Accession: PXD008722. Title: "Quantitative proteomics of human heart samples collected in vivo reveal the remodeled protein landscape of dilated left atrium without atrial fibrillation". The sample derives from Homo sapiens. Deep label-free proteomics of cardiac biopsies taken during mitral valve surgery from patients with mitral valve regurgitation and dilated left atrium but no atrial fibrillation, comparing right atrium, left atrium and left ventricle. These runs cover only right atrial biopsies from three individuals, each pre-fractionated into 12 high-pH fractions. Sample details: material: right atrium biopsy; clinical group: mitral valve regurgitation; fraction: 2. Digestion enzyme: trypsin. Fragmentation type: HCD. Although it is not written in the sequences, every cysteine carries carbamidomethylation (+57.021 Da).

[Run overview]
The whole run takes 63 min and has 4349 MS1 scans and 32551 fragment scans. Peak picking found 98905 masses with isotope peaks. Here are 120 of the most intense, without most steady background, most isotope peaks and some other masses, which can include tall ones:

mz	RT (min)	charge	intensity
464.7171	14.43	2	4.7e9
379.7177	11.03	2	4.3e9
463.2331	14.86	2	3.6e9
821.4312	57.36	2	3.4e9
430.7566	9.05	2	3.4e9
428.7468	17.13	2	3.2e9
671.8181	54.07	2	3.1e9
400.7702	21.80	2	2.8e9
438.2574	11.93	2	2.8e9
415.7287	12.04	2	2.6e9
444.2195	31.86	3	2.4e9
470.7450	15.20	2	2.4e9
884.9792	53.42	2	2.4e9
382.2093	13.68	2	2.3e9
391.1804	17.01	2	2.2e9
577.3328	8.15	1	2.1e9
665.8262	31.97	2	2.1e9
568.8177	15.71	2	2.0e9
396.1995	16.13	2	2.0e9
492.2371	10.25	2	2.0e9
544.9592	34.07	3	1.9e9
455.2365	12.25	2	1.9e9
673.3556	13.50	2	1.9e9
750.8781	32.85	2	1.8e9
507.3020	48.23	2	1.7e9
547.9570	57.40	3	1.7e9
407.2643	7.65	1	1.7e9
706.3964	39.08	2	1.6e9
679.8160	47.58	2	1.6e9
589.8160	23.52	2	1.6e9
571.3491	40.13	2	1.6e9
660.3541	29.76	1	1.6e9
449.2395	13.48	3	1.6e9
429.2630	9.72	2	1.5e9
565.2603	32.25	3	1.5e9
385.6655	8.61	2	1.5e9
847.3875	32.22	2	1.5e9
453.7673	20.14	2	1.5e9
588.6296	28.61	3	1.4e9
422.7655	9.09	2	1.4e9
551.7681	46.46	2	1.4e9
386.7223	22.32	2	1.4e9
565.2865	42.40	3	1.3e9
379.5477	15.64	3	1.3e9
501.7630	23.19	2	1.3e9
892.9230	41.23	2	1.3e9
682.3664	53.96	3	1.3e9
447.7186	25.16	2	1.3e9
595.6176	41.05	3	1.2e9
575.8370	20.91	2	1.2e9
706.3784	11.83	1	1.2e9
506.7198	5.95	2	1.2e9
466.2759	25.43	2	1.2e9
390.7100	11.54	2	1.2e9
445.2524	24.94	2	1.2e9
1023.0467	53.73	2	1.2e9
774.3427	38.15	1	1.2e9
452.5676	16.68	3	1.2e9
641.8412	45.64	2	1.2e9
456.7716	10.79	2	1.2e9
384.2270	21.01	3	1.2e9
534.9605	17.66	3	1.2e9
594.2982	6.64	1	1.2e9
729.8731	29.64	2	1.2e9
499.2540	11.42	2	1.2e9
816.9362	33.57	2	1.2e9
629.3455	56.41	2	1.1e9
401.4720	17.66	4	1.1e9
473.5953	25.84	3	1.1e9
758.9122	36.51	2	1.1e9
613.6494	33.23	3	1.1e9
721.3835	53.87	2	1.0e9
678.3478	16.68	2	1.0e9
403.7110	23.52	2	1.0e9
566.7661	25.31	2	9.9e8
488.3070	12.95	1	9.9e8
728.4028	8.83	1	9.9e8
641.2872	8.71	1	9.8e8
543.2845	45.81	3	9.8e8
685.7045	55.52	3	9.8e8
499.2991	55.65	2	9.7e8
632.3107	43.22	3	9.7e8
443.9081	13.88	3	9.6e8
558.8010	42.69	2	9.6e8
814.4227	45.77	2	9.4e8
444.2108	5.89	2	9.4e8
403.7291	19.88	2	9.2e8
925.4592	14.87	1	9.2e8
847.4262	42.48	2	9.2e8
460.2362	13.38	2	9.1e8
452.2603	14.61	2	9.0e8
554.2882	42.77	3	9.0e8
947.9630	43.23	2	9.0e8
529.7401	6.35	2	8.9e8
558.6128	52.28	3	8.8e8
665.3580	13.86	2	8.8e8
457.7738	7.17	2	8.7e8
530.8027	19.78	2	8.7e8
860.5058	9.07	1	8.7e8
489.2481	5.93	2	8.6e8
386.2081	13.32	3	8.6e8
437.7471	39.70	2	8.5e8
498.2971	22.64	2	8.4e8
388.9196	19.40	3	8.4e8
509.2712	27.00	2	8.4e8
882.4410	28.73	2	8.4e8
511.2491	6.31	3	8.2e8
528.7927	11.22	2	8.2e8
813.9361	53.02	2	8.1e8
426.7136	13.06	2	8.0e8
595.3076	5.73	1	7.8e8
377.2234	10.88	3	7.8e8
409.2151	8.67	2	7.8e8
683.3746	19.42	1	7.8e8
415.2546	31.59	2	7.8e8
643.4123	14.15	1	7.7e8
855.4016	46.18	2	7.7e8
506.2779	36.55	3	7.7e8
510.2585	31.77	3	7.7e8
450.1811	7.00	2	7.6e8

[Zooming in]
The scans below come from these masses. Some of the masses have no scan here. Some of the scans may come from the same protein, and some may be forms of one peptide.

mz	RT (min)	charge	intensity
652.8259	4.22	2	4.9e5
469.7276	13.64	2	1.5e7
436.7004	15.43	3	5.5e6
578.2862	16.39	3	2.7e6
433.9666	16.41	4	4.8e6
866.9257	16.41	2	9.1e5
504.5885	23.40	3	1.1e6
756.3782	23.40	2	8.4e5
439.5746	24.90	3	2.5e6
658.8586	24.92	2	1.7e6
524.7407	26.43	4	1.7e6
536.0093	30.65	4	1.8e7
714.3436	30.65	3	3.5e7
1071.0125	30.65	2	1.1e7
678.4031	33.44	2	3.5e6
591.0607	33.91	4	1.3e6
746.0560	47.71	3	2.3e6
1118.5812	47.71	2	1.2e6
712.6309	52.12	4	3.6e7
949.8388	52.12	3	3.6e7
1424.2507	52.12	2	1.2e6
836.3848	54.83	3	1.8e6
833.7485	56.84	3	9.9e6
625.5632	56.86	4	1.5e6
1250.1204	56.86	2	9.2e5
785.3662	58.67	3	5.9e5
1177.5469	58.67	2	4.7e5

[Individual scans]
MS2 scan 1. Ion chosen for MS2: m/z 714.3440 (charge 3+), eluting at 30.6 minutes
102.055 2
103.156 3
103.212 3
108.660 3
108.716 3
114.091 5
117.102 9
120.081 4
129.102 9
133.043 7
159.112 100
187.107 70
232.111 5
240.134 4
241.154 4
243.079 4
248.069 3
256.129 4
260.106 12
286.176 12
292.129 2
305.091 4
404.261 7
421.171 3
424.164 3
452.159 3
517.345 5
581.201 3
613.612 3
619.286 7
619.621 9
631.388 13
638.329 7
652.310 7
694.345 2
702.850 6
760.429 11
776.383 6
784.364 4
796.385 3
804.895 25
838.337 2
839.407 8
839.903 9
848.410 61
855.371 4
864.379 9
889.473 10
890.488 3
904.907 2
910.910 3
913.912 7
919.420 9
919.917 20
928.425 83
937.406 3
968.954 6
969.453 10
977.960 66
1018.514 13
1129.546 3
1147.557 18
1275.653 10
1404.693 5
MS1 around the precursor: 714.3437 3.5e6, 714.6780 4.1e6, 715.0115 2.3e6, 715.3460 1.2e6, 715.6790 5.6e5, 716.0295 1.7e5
Ions assigned: y3 = 404.261, y4 = 517.345, y5 = 631.388, y6 = 760.429, y7 = 889.473, y8 = 1018.514, y9 = 1147.557, y10 = 1275.653, y10²⁺ = 638.329, y11 = 1404.693, y11²⁺ = 702.850, y12²⁺ = 776.383, y13²⁺ = 804.895, y14²⁺ = 848.410, y15²⁺ = 928.425, y15³⁺ = 619.286, y16²⁺ = 977.960, y16³⁺ = 652.310, b2 = 187.107, b3 = 286.176, y1-H2O = 129.102, y9-H2O = 1129.546, y13-NH3²⁺ = 796.385, y14-H2O²⁺ = 839.407, y14-NH3²⁺ = 839.903, y15-H2O²⁺ = 919.420, y16-H2O²⁺ = 968.954, y16-NH3²⁺ = 969.453, b16-H2O²⁺ = 910.910, a2 = 159.112, internal VC-CO = 232.111, internal CS = 248.069, internal VC = 260.106, internal SGF = 292.129, internal CSG = 305.091, internal SGFE = 421.171, internal CSGF = 452.159, Imm-E = 102.055, Imm-F = 120.081, Imm-C(cam) = 133.043, y15³⁺+i = 619.621, y15-H2O²⁺+i = 919.917
Putative peptide: SVVCSGFEKEEEENLTRK (0.99)
Protein: Cx9C motif-containing protein 4 (CMC4, P56277)

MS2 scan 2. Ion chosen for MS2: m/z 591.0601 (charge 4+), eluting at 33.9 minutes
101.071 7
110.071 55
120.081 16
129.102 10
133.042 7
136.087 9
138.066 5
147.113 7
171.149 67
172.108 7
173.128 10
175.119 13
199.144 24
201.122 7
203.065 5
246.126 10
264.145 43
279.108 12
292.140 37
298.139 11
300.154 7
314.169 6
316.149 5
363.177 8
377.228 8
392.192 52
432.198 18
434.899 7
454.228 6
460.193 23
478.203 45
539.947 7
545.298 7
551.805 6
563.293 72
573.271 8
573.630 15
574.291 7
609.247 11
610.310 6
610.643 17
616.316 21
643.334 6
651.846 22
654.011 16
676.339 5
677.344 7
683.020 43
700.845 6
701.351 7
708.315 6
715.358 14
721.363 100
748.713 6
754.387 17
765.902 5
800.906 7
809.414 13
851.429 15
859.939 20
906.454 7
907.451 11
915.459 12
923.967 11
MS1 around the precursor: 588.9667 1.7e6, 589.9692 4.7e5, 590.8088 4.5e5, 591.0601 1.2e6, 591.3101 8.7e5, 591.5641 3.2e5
Ions assigned: y1 = 175.119, y9²⁺ = 551.805, y11²⁺ = 651.846, y11³⁺ = 434.899, y13²⁺ = 765.902, y14²⁺ = 809.414, y14³⁺ = 539.947, y15²⁺ = 859.939, y15³⁺ = 573.630, y16²⁺ = 923.967, y16³⁺ = 616.316, y17³⁺ = 654.011, y18³⁺ = 683.020, y19³⁺ = 721.363, y20³⁺ = 754.387, b2 = 199.144, b3 = 314.169, y11-NH3²⁺ = 643.334, y12-NH3²⁺ = 700.845, y14-NH3²⁺ = 800.906, y15-NH3²⁺ = 851.429, y16-NH3²⁺ = 915.459, a2 = 171.149, internal SL-CO = 173.128, internal SL = 201.122, internal DS = 203.065, internal DSL-H2O = 298.139, internal LDA = 300.154, internal DSL = 316.149, Imm-Q = 101.071, y12-NH3²⁺+i = 701.351
Putative peptide: VVDSLQTSLDAETRSRNEALR isolated at M+1 (0.99)
Protein: Myosin-7 (MYH7, P12883)

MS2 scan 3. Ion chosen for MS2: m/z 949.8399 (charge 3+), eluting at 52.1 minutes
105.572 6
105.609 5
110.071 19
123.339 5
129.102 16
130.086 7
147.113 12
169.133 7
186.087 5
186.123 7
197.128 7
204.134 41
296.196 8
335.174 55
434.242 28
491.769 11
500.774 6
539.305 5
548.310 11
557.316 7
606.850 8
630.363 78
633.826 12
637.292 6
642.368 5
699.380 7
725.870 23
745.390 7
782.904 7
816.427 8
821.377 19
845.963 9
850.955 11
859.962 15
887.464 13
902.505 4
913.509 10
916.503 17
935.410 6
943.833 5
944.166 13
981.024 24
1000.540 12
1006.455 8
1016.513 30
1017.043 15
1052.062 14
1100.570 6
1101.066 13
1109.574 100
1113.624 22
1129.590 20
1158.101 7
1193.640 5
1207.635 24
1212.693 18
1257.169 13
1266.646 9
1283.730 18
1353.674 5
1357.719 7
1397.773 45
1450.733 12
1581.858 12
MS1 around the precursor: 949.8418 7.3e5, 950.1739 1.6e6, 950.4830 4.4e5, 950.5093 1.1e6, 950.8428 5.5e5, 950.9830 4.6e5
Ions assigned: y1 = 147.113, y2 = 204.134, y3 = 335.174, y4 = 434.242, y6 = 630.363, y7 = 745.390, y8 = 816.427, y9 = 887.464, y10 = 1016.513, y11 = 1129.590, y12 = 1266.646, y12²⁺ = 633.826, y13 = 1353.674, y14 = 1450.733, y14²⁺ = 725.870, b6 = 699.380, b8 = 913.509, b9 = 1000.540, b9²⁺ = 500.774, b10 = 1113.624, b10²⁺ = 557.316, b11 = 1212.693, b11²⁺ = 606.850, b12 = 1283.730, b12²⁺ = 642.368, b13 = 1397.773, b15 = 1581.858, b16²⁺ = 859.962, b17²⁺ = 916.503, b18²⁺ = 981.024, b20²⁺ = 1052.062, b21²⁺ = 1109.574, b22²⁺ = 1158.101, b23²⁺ = 1207.635, b24²⁺ = 1257.169, y1-H2O = 129.102, y1-NH3 = 130.086, y2-H2O = 186.123, b9-H2O²⁺ = 491.769, b10-H2O²⁺ = 548.310, b16-H2O²⁺ = 850.955, b21-H2O²⁺ = 1100.570, b21-NH3²⁺ = 1101.066, precursor-H2O³⁺ = 943.833, precursor-NH3³⁺ = 944.166, internal PV-CO = 169.133, internal AN = 186.087, internal PV = 197.128, internal PVV = 296.196, Imm-H = 110.071
Putative peptide: VTDRNITLSLVANPSHLEAADPVVMGK (0.99)
Protein: 2-oxoglutarate dehydrogenase complex component E1 (OGDH, Q02218)

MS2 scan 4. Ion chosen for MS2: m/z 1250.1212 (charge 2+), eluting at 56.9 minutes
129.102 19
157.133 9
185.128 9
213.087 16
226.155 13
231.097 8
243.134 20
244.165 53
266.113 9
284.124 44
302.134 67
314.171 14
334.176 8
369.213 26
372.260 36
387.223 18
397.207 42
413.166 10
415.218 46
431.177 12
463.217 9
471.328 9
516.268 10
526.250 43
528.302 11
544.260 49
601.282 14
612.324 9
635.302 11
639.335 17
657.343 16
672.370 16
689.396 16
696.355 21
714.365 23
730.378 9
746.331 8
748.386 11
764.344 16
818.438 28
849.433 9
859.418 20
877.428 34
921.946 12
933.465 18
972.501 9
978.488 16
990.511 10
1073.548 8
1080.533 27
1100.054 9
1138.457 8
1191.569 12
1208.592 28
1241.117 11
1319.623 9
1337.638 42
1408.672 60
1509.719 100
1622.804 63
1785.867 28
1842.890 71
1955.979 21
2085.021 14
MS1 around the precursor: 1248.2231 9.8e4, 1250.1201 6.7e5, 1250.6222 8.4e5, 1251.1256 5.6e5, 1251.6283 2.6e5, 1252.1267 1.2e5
Ions assigned: y2 = 244.165, y3 = 372.260, y4 = 471.328, y5 = 689.396, y6 = 818.438, y7 = 933.465, y8 = 1080.533, y9 = 1208.592, y10 = 1337.638, y11 = 1408.672, y12 = 1509.719, y13 = 1622.804, y14 = 1785.867, y15 = 1842.890, y15²⁺ = 921.946, y16 = 1955.979, y16²⁺ = 978.488, y17 = 2085.021, b2 = 231.097, b3 = 302.134, b4 = 415.218, b5 = 544.260, b6 = 657.343, b7 = 714.365, b8 = 877.428, b9 = 990.511, y1-H2O = 129.102, y2-H2O = 226.155, y5-NH3 = 672.370, y9-NH3 = 1191.569, y10-H2O = 1319.623, b2-H2O = 213.087, b3-H2O = 284.124, b4-H2O = 397.207, b5-H2O = 526.250, b6-H2O = 639.335, b7-H2O = 696.355, b8-H2O = 859.418, b9-H2O = 972.501, b10-H2O = 1073.548, a4 = 387.223, a5 = 516.268, a8 = 849.433, precursor-H2O²⁺ = 1241.117, internal AI-CO = 157.133, internal AI = 185.128, internal IE = 243.134, internal AIE = 314.171, internal LGY = 334.176, internal ELGY = 463.217
Putative peptide: ETAIELGYLTAEQFDEW(+31.99)VKPK (0.90)
Protein: Fumarate hydratase, mitochondrial (FH, P07954)

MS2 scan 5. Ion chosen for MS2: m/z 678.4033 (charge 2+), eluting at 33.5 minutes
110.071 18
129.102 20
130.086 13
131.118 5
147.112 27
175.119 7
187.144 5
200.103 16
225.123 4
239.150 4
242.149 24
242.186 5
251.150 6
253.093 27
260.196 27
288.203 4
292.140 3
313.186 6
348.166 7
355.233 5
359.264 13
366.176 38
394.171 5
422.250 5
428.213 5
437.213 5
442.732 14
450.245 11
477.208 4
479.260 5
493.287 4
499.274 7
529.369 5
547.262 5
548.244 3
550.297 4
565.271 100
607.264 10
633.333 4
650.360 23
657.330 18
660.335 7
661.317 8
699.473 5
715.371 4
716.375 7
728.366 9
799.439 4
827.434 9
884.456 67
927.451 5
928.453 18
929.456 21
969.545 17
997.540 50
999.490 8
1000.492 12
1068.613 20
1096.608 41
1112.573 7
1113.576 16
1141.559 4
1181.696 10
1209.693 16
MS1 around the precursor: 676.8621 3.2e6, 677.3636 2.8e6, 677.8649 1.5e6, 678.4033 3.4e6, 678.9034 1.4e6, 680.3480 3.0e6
Ions assigned: y1 = 147.112, y2 = 260.196, y3 = 359.264, y5 = 529.369, y7 = 699.473, b6 = 657.330, b7 = 728.366, b8 = 827.434, b9 = 884.456, b9²⁺ = 442.732, b10 = 997.540, b10²⁺ = 499.274, b11 = 1096.608, b12 = 1209.693, y1-H2O = 129.102, y1-NH3 = 130.086, y2-H2O = 242.186, b2-NH3 = 239.150, a8 = 799.439, a10 = 969.545, a11 = 1068.613, a12 = 1181.696
Putative peptide: VRNATDAVGIVLK (0.99)
Protein: Small ribosomal subunit protein mS29 (DAP3, P51398)

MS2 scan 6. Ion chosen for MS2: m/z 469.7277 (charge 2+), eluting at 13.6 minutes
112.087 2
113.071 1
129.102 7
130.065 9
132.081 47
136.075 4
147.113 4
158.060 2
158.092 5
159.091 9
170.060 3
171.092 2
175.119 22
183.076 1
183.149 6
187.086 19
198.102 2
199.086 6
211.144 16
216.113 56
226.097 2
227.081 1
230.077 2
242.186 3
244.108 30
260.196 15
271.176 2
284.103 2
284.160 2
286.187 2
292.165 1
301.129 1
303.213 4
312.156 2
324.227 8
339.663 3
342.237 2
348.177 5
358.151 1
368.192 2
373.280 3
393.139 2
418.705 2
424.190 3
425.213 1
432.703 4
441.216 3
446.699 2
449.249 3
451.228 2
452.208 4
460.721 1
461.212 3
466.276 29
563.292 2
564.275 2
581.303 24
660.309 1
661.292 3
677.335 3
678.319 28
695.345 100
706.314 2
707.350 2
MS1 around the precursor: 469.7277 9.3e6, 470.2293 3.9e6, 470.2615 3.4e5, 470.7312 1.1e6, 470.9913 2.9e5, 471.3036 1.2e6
Ions assigned: no assignments
Putative peptide: unidentified

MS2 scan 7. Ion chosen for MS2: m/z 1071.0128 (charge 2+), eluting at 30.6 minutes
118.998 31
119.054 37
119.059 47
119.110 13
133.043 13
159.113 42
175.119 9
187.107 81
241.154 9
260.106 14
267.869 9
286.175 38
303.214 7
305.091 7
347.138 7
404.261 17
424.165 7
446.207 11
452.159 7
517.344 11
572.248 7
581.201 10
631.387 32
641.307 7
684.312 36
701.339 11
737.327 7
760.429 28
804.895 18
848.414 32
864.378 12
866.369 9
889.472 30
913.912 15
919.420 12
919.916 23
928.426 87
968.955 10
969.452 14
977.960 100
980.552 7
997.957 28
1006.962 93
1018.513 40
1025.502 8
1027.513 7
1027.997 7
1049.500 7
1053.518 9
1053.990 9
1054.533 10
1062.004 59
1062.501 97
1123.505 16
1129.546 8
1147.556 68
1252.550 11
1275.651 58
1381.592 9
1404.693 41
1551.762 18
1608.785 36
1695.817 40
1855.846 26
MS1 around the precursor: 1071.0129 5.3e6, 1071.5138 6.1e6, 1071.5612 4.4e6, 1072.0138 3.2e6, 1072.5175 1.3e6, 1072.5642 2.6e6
Same neutral mass as scan 1, in a different charge state and at about the same time. The peaks in common include that scan's y8, y9, y10, y11, y13²⁺, y14²⁺, y15²⁺ and y16²⁺.
Ions assigned: y2 = 303.214, y3 = 404.261, y4 = 517.344, y5 = 631.387, y6 = 760.429, y7 = 889.472, y8 = 1018.513, y9 = 1147.556, y10 = 1275.651, y11 = 1404.693, y12 = 1551.762, y13 = 1608.785, y13²⁺ = 804.895, y14 = 1695.817, y14²⁺ = 848.414, y15 = 1855.846, y15²⁺ = 928.426, y16²⁺ = 977.960, b2 = 187.107, b3 = 286.175, b4 = 446.207, b7 = 737.327, b8 = 866.369, b10 = 1123.505, b11 = 1252.550, b12 = 1381.592, b16²⁺ = 919.916, b17²⁺ = 997.957, y9-H2O = 1129.546, y15-H2O²⁺ = 919.420, y16-H2O²⁺ = 968.955, y16-NH3²⁺ = 969.452, b6-H2O = 572.248, a2 = 159.113, precursor-H2O²⁺ = 1062.004, precursor-NH3²⁺ = 1062.501, internal VC = 260.106, internal CSG = 305.091, internal VCS = 347.138, internal CSGF = 452.159, Imm-C(cam) = 133.043
Putative peptide: SVVCSGFEKEEEENLTRK (0.99)
Protein: Cx9C motif-containing protein 4 (CMC4, P56277)

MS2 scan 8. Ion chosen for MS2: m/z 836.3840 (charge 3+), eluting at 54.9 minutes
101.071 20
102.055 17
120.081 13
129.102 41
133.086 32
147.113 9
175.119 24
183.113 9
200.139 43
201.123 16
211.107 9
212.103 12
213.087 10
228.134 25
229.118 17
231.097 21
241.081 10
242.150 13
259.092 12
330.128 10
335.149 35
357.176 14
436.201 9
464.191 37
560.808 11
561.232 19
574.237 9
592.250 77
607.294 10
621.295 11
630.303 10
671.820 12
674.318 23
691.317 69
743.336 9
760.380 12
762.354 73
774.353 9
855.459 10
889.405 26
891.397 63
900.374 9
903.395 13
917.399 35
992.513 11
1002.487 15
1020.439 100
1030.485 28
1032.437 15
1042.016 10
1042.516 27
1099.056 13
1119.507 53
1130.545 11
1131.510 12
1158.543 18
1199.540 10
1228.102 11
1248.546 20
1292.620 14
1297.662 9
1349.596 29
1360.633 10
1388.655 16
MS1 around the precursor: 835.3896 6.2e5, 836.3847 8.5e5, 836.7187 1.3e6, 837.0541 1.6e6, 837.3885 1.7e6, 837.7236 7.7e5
Ions assigned: y1 = 175.119, y2 = 335.149, y3 = 464.191, y4 = 592.250, y5 = 691.317, y6 = 762.354, y7 = 891.397, y8 = 1020.439, y9 = 1119.507, y10 = 1248.546, y11 = 1349.596, b5 = 561.232, b6 = 674.318, b8 = 917.399, b9 = 1030.485, b10 = 1158.543, b11²⁺ = 630.303, y4-H2O = 574.237, b8-NH3 = 900.374, b11-H2O²⁺ = 621.295, a8 = 889.405, a9 = 1002.487, a10 = 1130.545, internal VQ-CO = 200.139, internal DL-CO = 201.123, internal TE-H2O = 213.087, internal VQ = 228.134, internal DL = 229.118, internal TE = 231.097, internal EE-H2O = 241.081, internal QL = 242.150, internal EE = 259.092, internal EEA = 330.128, internal LS(+27.99)Q = 357.176, Imm-Q = 101.071, Imm-E = 102.055
Putative peptide: KMDADLS(+27.99)QLQTEVEEAVQECR (0.70); alternatively anything else (0.30)
Protein: Myosin-7 (MYH7, P12883), if the peptide is right

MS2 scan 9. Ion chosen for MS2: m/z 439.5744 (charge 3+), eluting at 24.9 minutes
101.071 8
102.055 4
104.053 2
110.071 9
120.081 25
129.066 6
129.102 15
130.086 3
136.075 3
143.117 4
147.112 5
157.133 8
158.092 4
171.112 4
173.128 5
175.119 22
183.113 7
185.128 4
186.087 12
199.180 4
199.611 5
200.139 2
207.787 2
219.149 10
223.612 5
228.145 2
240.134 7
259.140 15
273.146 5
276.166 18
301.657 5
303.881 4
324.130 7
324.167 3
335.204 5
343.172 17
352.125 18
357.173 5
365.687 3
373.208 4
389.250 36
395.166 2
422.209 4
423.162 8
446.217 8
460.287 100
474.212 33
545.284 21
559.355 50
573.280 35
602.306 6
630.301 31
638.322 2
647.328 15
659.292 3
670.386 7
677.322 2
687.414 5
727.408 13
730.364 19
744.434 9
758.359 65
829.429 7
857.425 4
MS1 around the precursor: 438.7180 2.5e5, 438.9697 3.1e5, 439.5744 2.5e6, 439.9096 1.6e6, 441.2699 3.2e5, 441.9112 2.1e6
Ions assigned: y1 = 175.119, y2 = 276.166, y3 = 389.250, y4 = 460.287, y5 = 559.355, y6 = 687.414, y7 = 744.434, y10²⁺ = 545.284, b2 = 228.145, b3 = 343.172, b4 = 474.212, b5 = 573.280, b6 = 630.301, b7 = 758.359, b8 = 857.425, y1-NH3 = 158.092, y2-NH3 = 259.140, y6-NH3 = 670.386, y6-H2O²⁺ = 335.204, y7-NH3 = 727.408, a4 = 446.217, a6 = 602.306, a7 = 730.364, a8 = 829.429, internal VA-CO = 143.117, internal AI-CO = 157.133, internal VA = 171.112, internal AI = 185.128, internal GQ = 186.087, Imm-Q = 101.071, Imm-M = 104.053
Putative peptide: ARDMVGQVAITR (0.99)
Protein: 2-oxoglutarate dehydrogenase complex component E1 (OGDH, Q02218)

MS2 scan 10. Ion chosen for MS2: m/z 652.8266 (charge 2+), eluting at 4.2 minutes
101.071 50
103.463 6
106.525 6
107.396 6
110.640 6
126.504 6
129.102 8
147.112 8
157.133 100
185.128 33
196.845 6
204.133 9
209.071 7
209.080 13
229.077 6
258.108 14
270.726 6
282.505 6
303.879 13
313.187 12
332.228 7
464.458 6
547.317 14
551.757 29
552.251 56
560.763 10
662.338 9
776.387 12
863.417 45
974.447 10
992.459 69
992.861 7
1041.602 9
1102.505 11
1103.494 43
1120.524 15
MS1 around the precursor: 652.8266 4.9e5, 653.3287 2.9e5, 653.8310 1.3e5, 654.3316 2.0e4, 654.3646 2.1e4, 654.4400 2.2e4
Ions assigned: y1 = 147.112, y2 = 204.133, y3 = 332.228, y5 = 547.317, y6 = 662.338, y7 = 776.387, y8 = 863.417, y9 = 992.459, y10 = 1120.524, y10²⁺ = 560.763, b2 = 185.128, b3 = 313.187, y1-H2O = 129.102, y9-H2O = 974.447, y10-H2O = 1102.505, y10-NH3 = 1103.494, y10-H2O²⁺ = 551.757, y10-NH3²⁺ = 552.251, a2 = 157.133, internal QE = 258.108, Imm-Q = 101.071
Putative peptide: AIQESNDTNKGK (0.99)
Protein: UPF0729 protein C18orf32 (C18orf32, Q8TCD1)

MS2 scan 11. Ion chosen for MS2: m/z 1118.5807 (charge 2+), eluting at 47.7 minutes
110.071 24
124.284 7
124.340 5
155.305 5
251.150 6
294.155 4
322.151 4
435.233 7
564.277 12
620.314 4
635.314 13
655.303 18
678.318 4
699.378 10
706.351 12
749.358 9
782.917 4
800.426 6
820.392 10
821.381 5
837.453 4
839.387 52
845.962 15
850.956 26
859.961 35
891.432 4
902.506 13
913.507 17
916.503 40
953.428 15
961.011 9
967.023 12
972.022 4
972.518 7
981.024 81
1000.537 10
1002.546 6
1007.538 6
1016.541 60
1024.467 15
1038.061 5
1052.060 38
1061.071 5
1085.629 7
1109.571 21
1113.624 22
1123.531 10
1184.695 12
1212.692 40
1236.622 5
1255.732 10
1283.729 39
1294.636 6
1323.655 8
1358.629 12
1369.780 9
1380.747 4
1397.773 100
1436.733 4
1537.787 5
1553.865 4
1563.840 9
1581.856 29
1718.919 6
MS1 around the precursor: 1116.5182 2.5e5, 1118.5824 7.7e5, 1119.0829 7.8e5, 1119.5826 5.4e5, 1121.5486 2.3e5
Relative to scan 3, this peptide measures about 611.35 Da lighter. The peaks in common include that scan's b11, b12, b13, b15, b16²⁺, b17²⁺, b18²⁺ and b20²⁺. Moved by the same mass: that scan's y12 to 655.303 (y6 here), y14 to 839.387 (y8 here).
Ions assigned: y6 = 655.303, y8 = 839.387, y9 = 953.428, y10 = 1024.467, y11 = 1123.531, y12 = 1236.622, y13 = 1323.655, y14 = 1436.733, y15 = 1537.787, y18²⁺ = 961.011, b6 = 699.378, b7 = 800.426, b8 = 913.507, b9 = 1000.537, b10 = 1113.624, b11 = 1212.692, b12 = 1283.729, b13 = 1397.773, b15 = 1581.856, b16 = 1718.919, b16²⁺ = 859.961, b17²⁺ = 916.503, b18²⁺ = 981.024, b19²⁺ = 1016.541, b20²⁺ = 1052.060, y8-H2O = 821.381, b13-NH3 = 1380.747, b15-H2O = 1563.840, b15-NH3²⁺ = 782.917, b16-H2O²⁺ = 850.956, b18-H2O²⁺ = 972.022, b18-NH3²⁺ = 972.518, b19-H2O²⁺ = 1007.538, a10 = 1085.629, a11 = 1184.695, a12 = 1255.732, a13 = 1369.780, a15 = 1553.865, precursor-H2O²⁺ = 1109.571, internal HL = 251.150, internal PSH = 322.151, internal PSHL = 435.233, internal PSHLE = 564.277, internal PSHLEA = 635.314, Imm-H = 110.071
Putative peptide: VTDRNITLSLVANPSHLEAAD (0.99)
Protein: 2-oxoglutarate dehydrogenase complex component E1 (OGDH, Q02218)

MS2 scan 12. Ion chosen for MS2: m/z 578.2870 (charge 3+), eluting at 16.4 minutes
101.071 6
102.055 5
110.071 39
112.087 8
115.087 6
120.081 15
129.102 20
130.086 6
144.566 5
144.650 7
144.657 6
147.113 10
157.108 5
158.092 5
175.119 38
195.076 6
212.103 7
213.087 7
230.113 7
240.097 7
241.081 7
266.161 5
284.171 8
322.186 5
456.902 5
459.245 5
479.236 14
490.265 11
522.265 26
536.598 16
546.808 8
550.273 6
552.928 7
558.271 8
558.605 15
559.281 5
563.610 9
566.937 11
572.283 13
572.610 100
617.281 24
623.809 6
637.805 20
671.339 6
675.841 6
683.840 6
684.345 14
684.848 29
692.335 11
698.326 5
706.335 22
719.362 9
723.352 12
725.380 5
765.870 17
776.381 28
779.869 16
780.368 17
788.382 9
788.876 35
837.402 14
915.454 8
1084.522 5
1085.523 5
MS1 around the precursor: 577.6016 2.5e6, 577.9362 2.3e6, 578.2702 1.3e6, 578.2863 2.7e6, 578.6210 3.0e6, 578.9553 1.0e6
Ions assigned: y1 = 175.119, y2 = 322.186, y3 = 459.245, y5 = 719.362, y6 = 776.381, y12²⁺ = 723.352, y13²⁺ = 788.876, b5 = 617.281, b8²⁺ = 479.236, b11²⁺ = 637.805, b12²⁺ = 706.335, b13²⁺ = 779.869, y1-H2O = 157.108, y1-NH3 = 158.092, y7-NH3 = 915.454, y9-NH3²⁺ = 550.273, precursor-H2O³⁺ = 572.283, precursor-NH3³⁺ = 572.610, internal NP = 212.103, Imm-H = 110.071, Imm-R-NH3 = 112.087, Imm-F = 120.081, b13²⁺+i = 780.368
Putative peptide: RMNTNPSRGPYHFR (0.99)
Protein: Large ribosomal subunit protein uL13 (RPL13A, P40429)

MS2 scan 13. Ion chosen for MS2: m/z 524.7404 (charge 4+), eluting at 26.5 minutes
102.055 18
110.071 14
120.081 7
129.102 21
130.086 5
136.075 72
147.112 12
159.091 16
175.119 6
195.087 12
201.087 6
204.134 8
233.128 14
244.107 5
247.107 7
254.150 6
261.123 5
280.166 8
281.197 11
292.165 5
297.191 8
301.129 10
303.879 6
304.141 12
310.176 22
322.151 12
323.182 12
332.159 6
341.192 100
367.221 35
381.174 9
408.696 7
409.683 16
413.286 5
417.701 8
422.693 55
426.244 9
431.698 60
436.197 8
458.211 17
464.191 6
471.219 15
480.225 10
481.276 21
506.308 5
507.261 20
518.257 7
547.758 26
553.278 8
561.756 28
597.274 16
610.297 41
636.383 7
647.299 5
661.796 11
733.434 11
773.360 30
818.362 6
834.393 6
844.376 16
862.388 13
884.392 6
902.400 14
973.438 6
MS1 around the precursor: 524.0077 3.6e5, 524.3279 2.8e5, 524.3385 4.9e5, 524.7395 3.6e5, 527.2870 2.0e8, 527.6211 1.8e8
Ions assigned: y1 = 147.112, y2 = 310.176, y4 = 553.278, y5 = 610.297, y6 = 773.360, y7 = 902.400, y8 = 973.438, b4 = 518.257, b5 = 647.299, b7²⁺ = 381.174, b8 = 862.388, b8²⁺ = 431.698, b9²⁺ = 480.225, b10²⁺ = 561.756, b11²⁺ = 597.274, b12²⁺ = 661.796, y1-H2O = 129.102, y1-NH3 = 130.086, y2-H2O = 292.165, y7-H2O = 884.392, b8-H2O = 844.376, b8-H2O²⁺ = 422.693, b9-H2O²⁺ = 471.219, a8 = 834.393, internal AE = 201.087, internal PY-CO = 233.128, internal GW = 244.107, internal PY = 261.123, internal GGW = 301.129, internal PYA = 332.159, internal YGGW = 464.191, Imm-E = 102.055, Imm-H = 110.071, Imm-Y = 136.075, Imm-W = 159.091
Putative peptide: SRHHEGGTPYAEYGGWYK isolated at M+1 (0.99)
Protein: Kinesin light chain 4 (KLC4, Q9NSK0)

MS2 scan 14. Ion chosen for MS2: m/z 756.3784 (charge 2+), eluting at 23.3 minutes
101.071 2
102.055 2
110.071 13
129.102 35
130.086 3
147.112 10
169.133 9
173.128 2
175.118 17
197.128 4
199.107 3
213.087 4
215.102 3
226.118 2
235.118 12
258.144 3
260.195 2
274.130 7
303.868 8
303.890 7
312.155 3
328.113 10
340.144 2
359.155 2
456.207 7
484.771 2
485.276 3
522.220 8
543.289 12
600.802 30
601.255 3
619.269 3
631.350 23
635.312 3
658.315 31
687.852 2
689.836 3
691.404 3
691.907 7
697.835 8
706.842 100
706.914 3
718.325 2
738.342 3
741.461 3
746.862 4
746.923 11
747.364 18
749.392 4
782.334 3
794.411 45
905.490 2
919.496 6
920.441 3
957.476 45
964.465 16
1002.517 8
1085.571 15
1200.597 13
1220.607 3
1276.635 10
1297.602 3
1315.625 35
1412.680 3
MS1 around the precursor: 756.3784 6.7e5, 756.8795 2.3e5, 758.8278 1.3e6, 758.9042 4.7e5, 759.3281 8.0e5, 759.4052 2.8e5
Ions assigned: y1 = 175.118, y6 = 631.350, y7 = 794.411, y8 = 957.476, y9 = 1085.571, y9²⁺ = 543.289, y10 = 1200.597, y10²⁺ = 600.802, y11 = 1315.625, y11²⁺ = 658.315, y12 = 1412.680, y12²⁺ = 706.842, b2 = 197.128, b3 = 312.155, y12-H2O²⁺ = 697.835, a2 = 169.133, precursor-H2O²⁺ = 747.364, internal PN(+0.98) = 213.087, internal PN(+0.98)D = 328.113, internal N(+0.98)DK = 359.155, internal PN(+0.98)DK = 456.207, internal N(+0.98)DKY = 522.220, internal PN(+0.98)DKY = 619.269, internal PN(+0.98)DKYY = 782.334, Imm-Q = 101.071
Putative peptide: VPN(+0.98)DKYYGAQTVR (0.99)
Protein: Fumarate hydratase, mitochondrial (FH, P07954)

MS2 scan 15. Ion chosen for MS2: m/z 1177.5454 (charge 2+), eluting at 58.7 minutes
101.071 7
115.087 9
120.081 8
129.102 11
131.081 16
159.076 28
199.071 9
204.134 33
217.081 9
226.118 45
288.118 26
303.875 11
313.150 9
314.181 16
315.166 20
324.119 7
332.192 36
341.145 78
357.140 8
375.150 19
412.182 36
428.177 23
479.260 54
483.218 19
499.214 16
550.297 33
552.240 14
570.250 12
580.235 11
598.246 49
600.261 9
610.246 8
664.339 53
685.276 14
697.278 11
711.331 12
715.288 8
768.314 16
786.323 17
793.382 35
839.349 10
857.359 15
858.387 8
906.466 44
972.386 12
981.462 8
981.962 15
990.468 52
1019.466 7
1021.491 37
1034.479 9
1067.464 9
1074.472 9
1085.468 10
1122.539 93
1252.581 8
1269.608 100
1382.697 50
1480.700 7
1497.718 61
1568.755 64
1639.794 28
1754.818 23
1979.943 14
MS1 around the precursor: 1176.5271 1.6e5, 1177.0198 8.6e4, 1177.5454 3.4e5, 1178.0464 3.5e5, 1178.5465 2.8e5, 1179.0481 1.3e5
Ions assigned: y2 = 204.134, y3 = 332.192, y4 = 479.260, y5 = 550.297, y6 = 664.339, y7 = 793.382, y8 = 906.466, y9 = 1021.491, y10 = 1122.539, y11 = 1269.608, y12 = 1382.697, y13 = 1497.718, y14 = 1568.755, y15 = 1639.794, y16 = 1754.818, y18 = 1979.943, y18²⁺ = 990.468, b2 = 159.076, b3 = 288.118, b4 = 375.150, b6 = 600.261, b7 = 715.288, b8 = 786.323, b9 = 857.359, b10 = 972.386, b11 = 1085.468, y1-H2O = 129.102, y3-H2O = 314.181, y3-NH3 = 315.166, y11-NH3 = 1252.581, y13-NH3 = 1480.700, y18-H2O²⁺ = 981.462, y18-NH3²⁺ = 981.962, b4-H2O = 357.140, b7-H2O = 697.278, b8-H2O = 768.314, b9-H2O = 839.349, b11-H2O = 1067.464, a2 = 131.081, internal ES-H2O = 199.071, internal ES = 217.081, internal PQ = 226.118, internal SPQ = 313.150, internal PQD = 341.145, internal PQDA = 412.182, internal SPQD = 428.177, internal PQDAA = 483.218, internal PQDAAD = 598.246, Imm-Q = 101.071, Imm-F = 120.081
Putative peptide: SAESPQDAADLFTDLENAFQGK (0.99)
Protein: Gamma-tubulin complex component 3 (TUBGCP3, Q96CW5)

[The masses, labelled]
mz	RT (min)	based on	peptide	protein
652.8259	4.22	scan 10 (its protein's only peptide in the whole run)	AIQESNDTNKGK	C18orf32 (rests on one peptide)
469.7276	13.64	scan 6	unassigned	-
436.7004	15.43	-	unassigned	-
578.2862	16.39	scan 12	RMNTNPSRGPYHFR	RPL13A
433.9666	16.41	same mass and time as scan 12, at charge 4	RMNTNPSRGPYHFR	RPL13A
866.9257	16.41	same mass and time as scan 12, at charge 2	RMNTNPSRGPYHFR	RPL13A
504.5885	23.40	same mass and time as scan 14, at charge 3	VPN(+0.98)DKYYGAQTVR	FH
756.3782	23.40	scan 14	VPN(+0.98)DKYYGAQTVR	FH
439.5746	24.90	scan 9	ARDMVGQVAITR	OGDH
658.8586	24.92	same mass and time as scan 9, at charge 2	ARDMVGQVAITR	OGDH
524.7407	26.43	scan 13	SRHHEGGTPYAEYGGWYK isolated at M+1	KLC4
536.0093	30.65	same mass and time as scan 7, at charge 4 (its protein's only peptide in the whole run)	SVVCSGFEKEEEENLTRK	CMC4 (rests on one peptide)
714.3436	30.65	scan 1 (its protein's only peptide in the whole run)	SVVCSGFEKEEEENLTRK	CMC4 (rests on one peptide)
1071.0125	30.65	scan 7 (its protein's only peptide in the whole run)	SVVCSGFEKEEEENLTRK	CMC4 (rests on one peptide)
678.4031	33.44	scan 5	VRNATDAVGIVLK	DAP3
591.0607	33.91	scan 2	VVDSLQTSLDAETRSRNEALR isolated at M+1	MYH7
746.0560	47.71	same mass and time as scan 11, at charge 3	VTDRNITLSLVANPSHLEAAD	OGDH
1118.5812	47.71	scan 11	VTDRNITLSLVANPSHLEAAD	OGDH
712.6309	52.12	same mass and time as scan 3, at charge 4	VTDRNITLSLVANPSHLEAADPVVMGK	OGDH
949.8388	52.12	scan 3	VTDRNITLSLVANPSHLEAADPVVMGK	OGDH
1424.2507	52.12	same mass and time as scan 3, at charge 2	VTDRNITLSLVANPSHLEAADPVVMGK	OGDH
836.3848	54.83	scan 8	KMDADLS(+27.99)QLQTEVEEAVQECR (uncertain)	MYH7, if the peptide is right
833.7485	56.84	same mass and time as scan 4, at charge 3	ETAIELGYLTAEQFDEW(+31.99)VKPK	FH
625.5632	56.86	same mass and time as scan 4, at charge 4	ETAIELGYLTAEQFDEW(+31.99)VKPK	FH
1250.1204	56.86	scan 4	ETAIELGYLTAEQFDEW(+31.99)VKPK	FH
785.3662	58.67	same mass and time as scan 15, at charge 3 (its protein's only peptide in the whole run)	SAESPQDAADLFTDLENAFQGK	TUBGCP3 (rests on one peptide)
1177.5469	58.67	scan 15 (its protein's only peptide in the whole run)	SAESPQDAADLFTDLENAFQGK	TUBGCP3 (rests on one peptide)

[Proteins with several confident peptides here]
- Scans 3, 9 and 11: 3 peptides of 2-oxoglutarate dehydrogenase complex component E1 (OGDH, Q02218). These scans cover residues 361-387 and 918-929 of its 1023 residues.
- Scans 4 and 14: 2 peptides of Fumarate hydratase, mitochondrial (FH, P07954). These scans cover residues 62-74 and 484-504 of its 510 residues.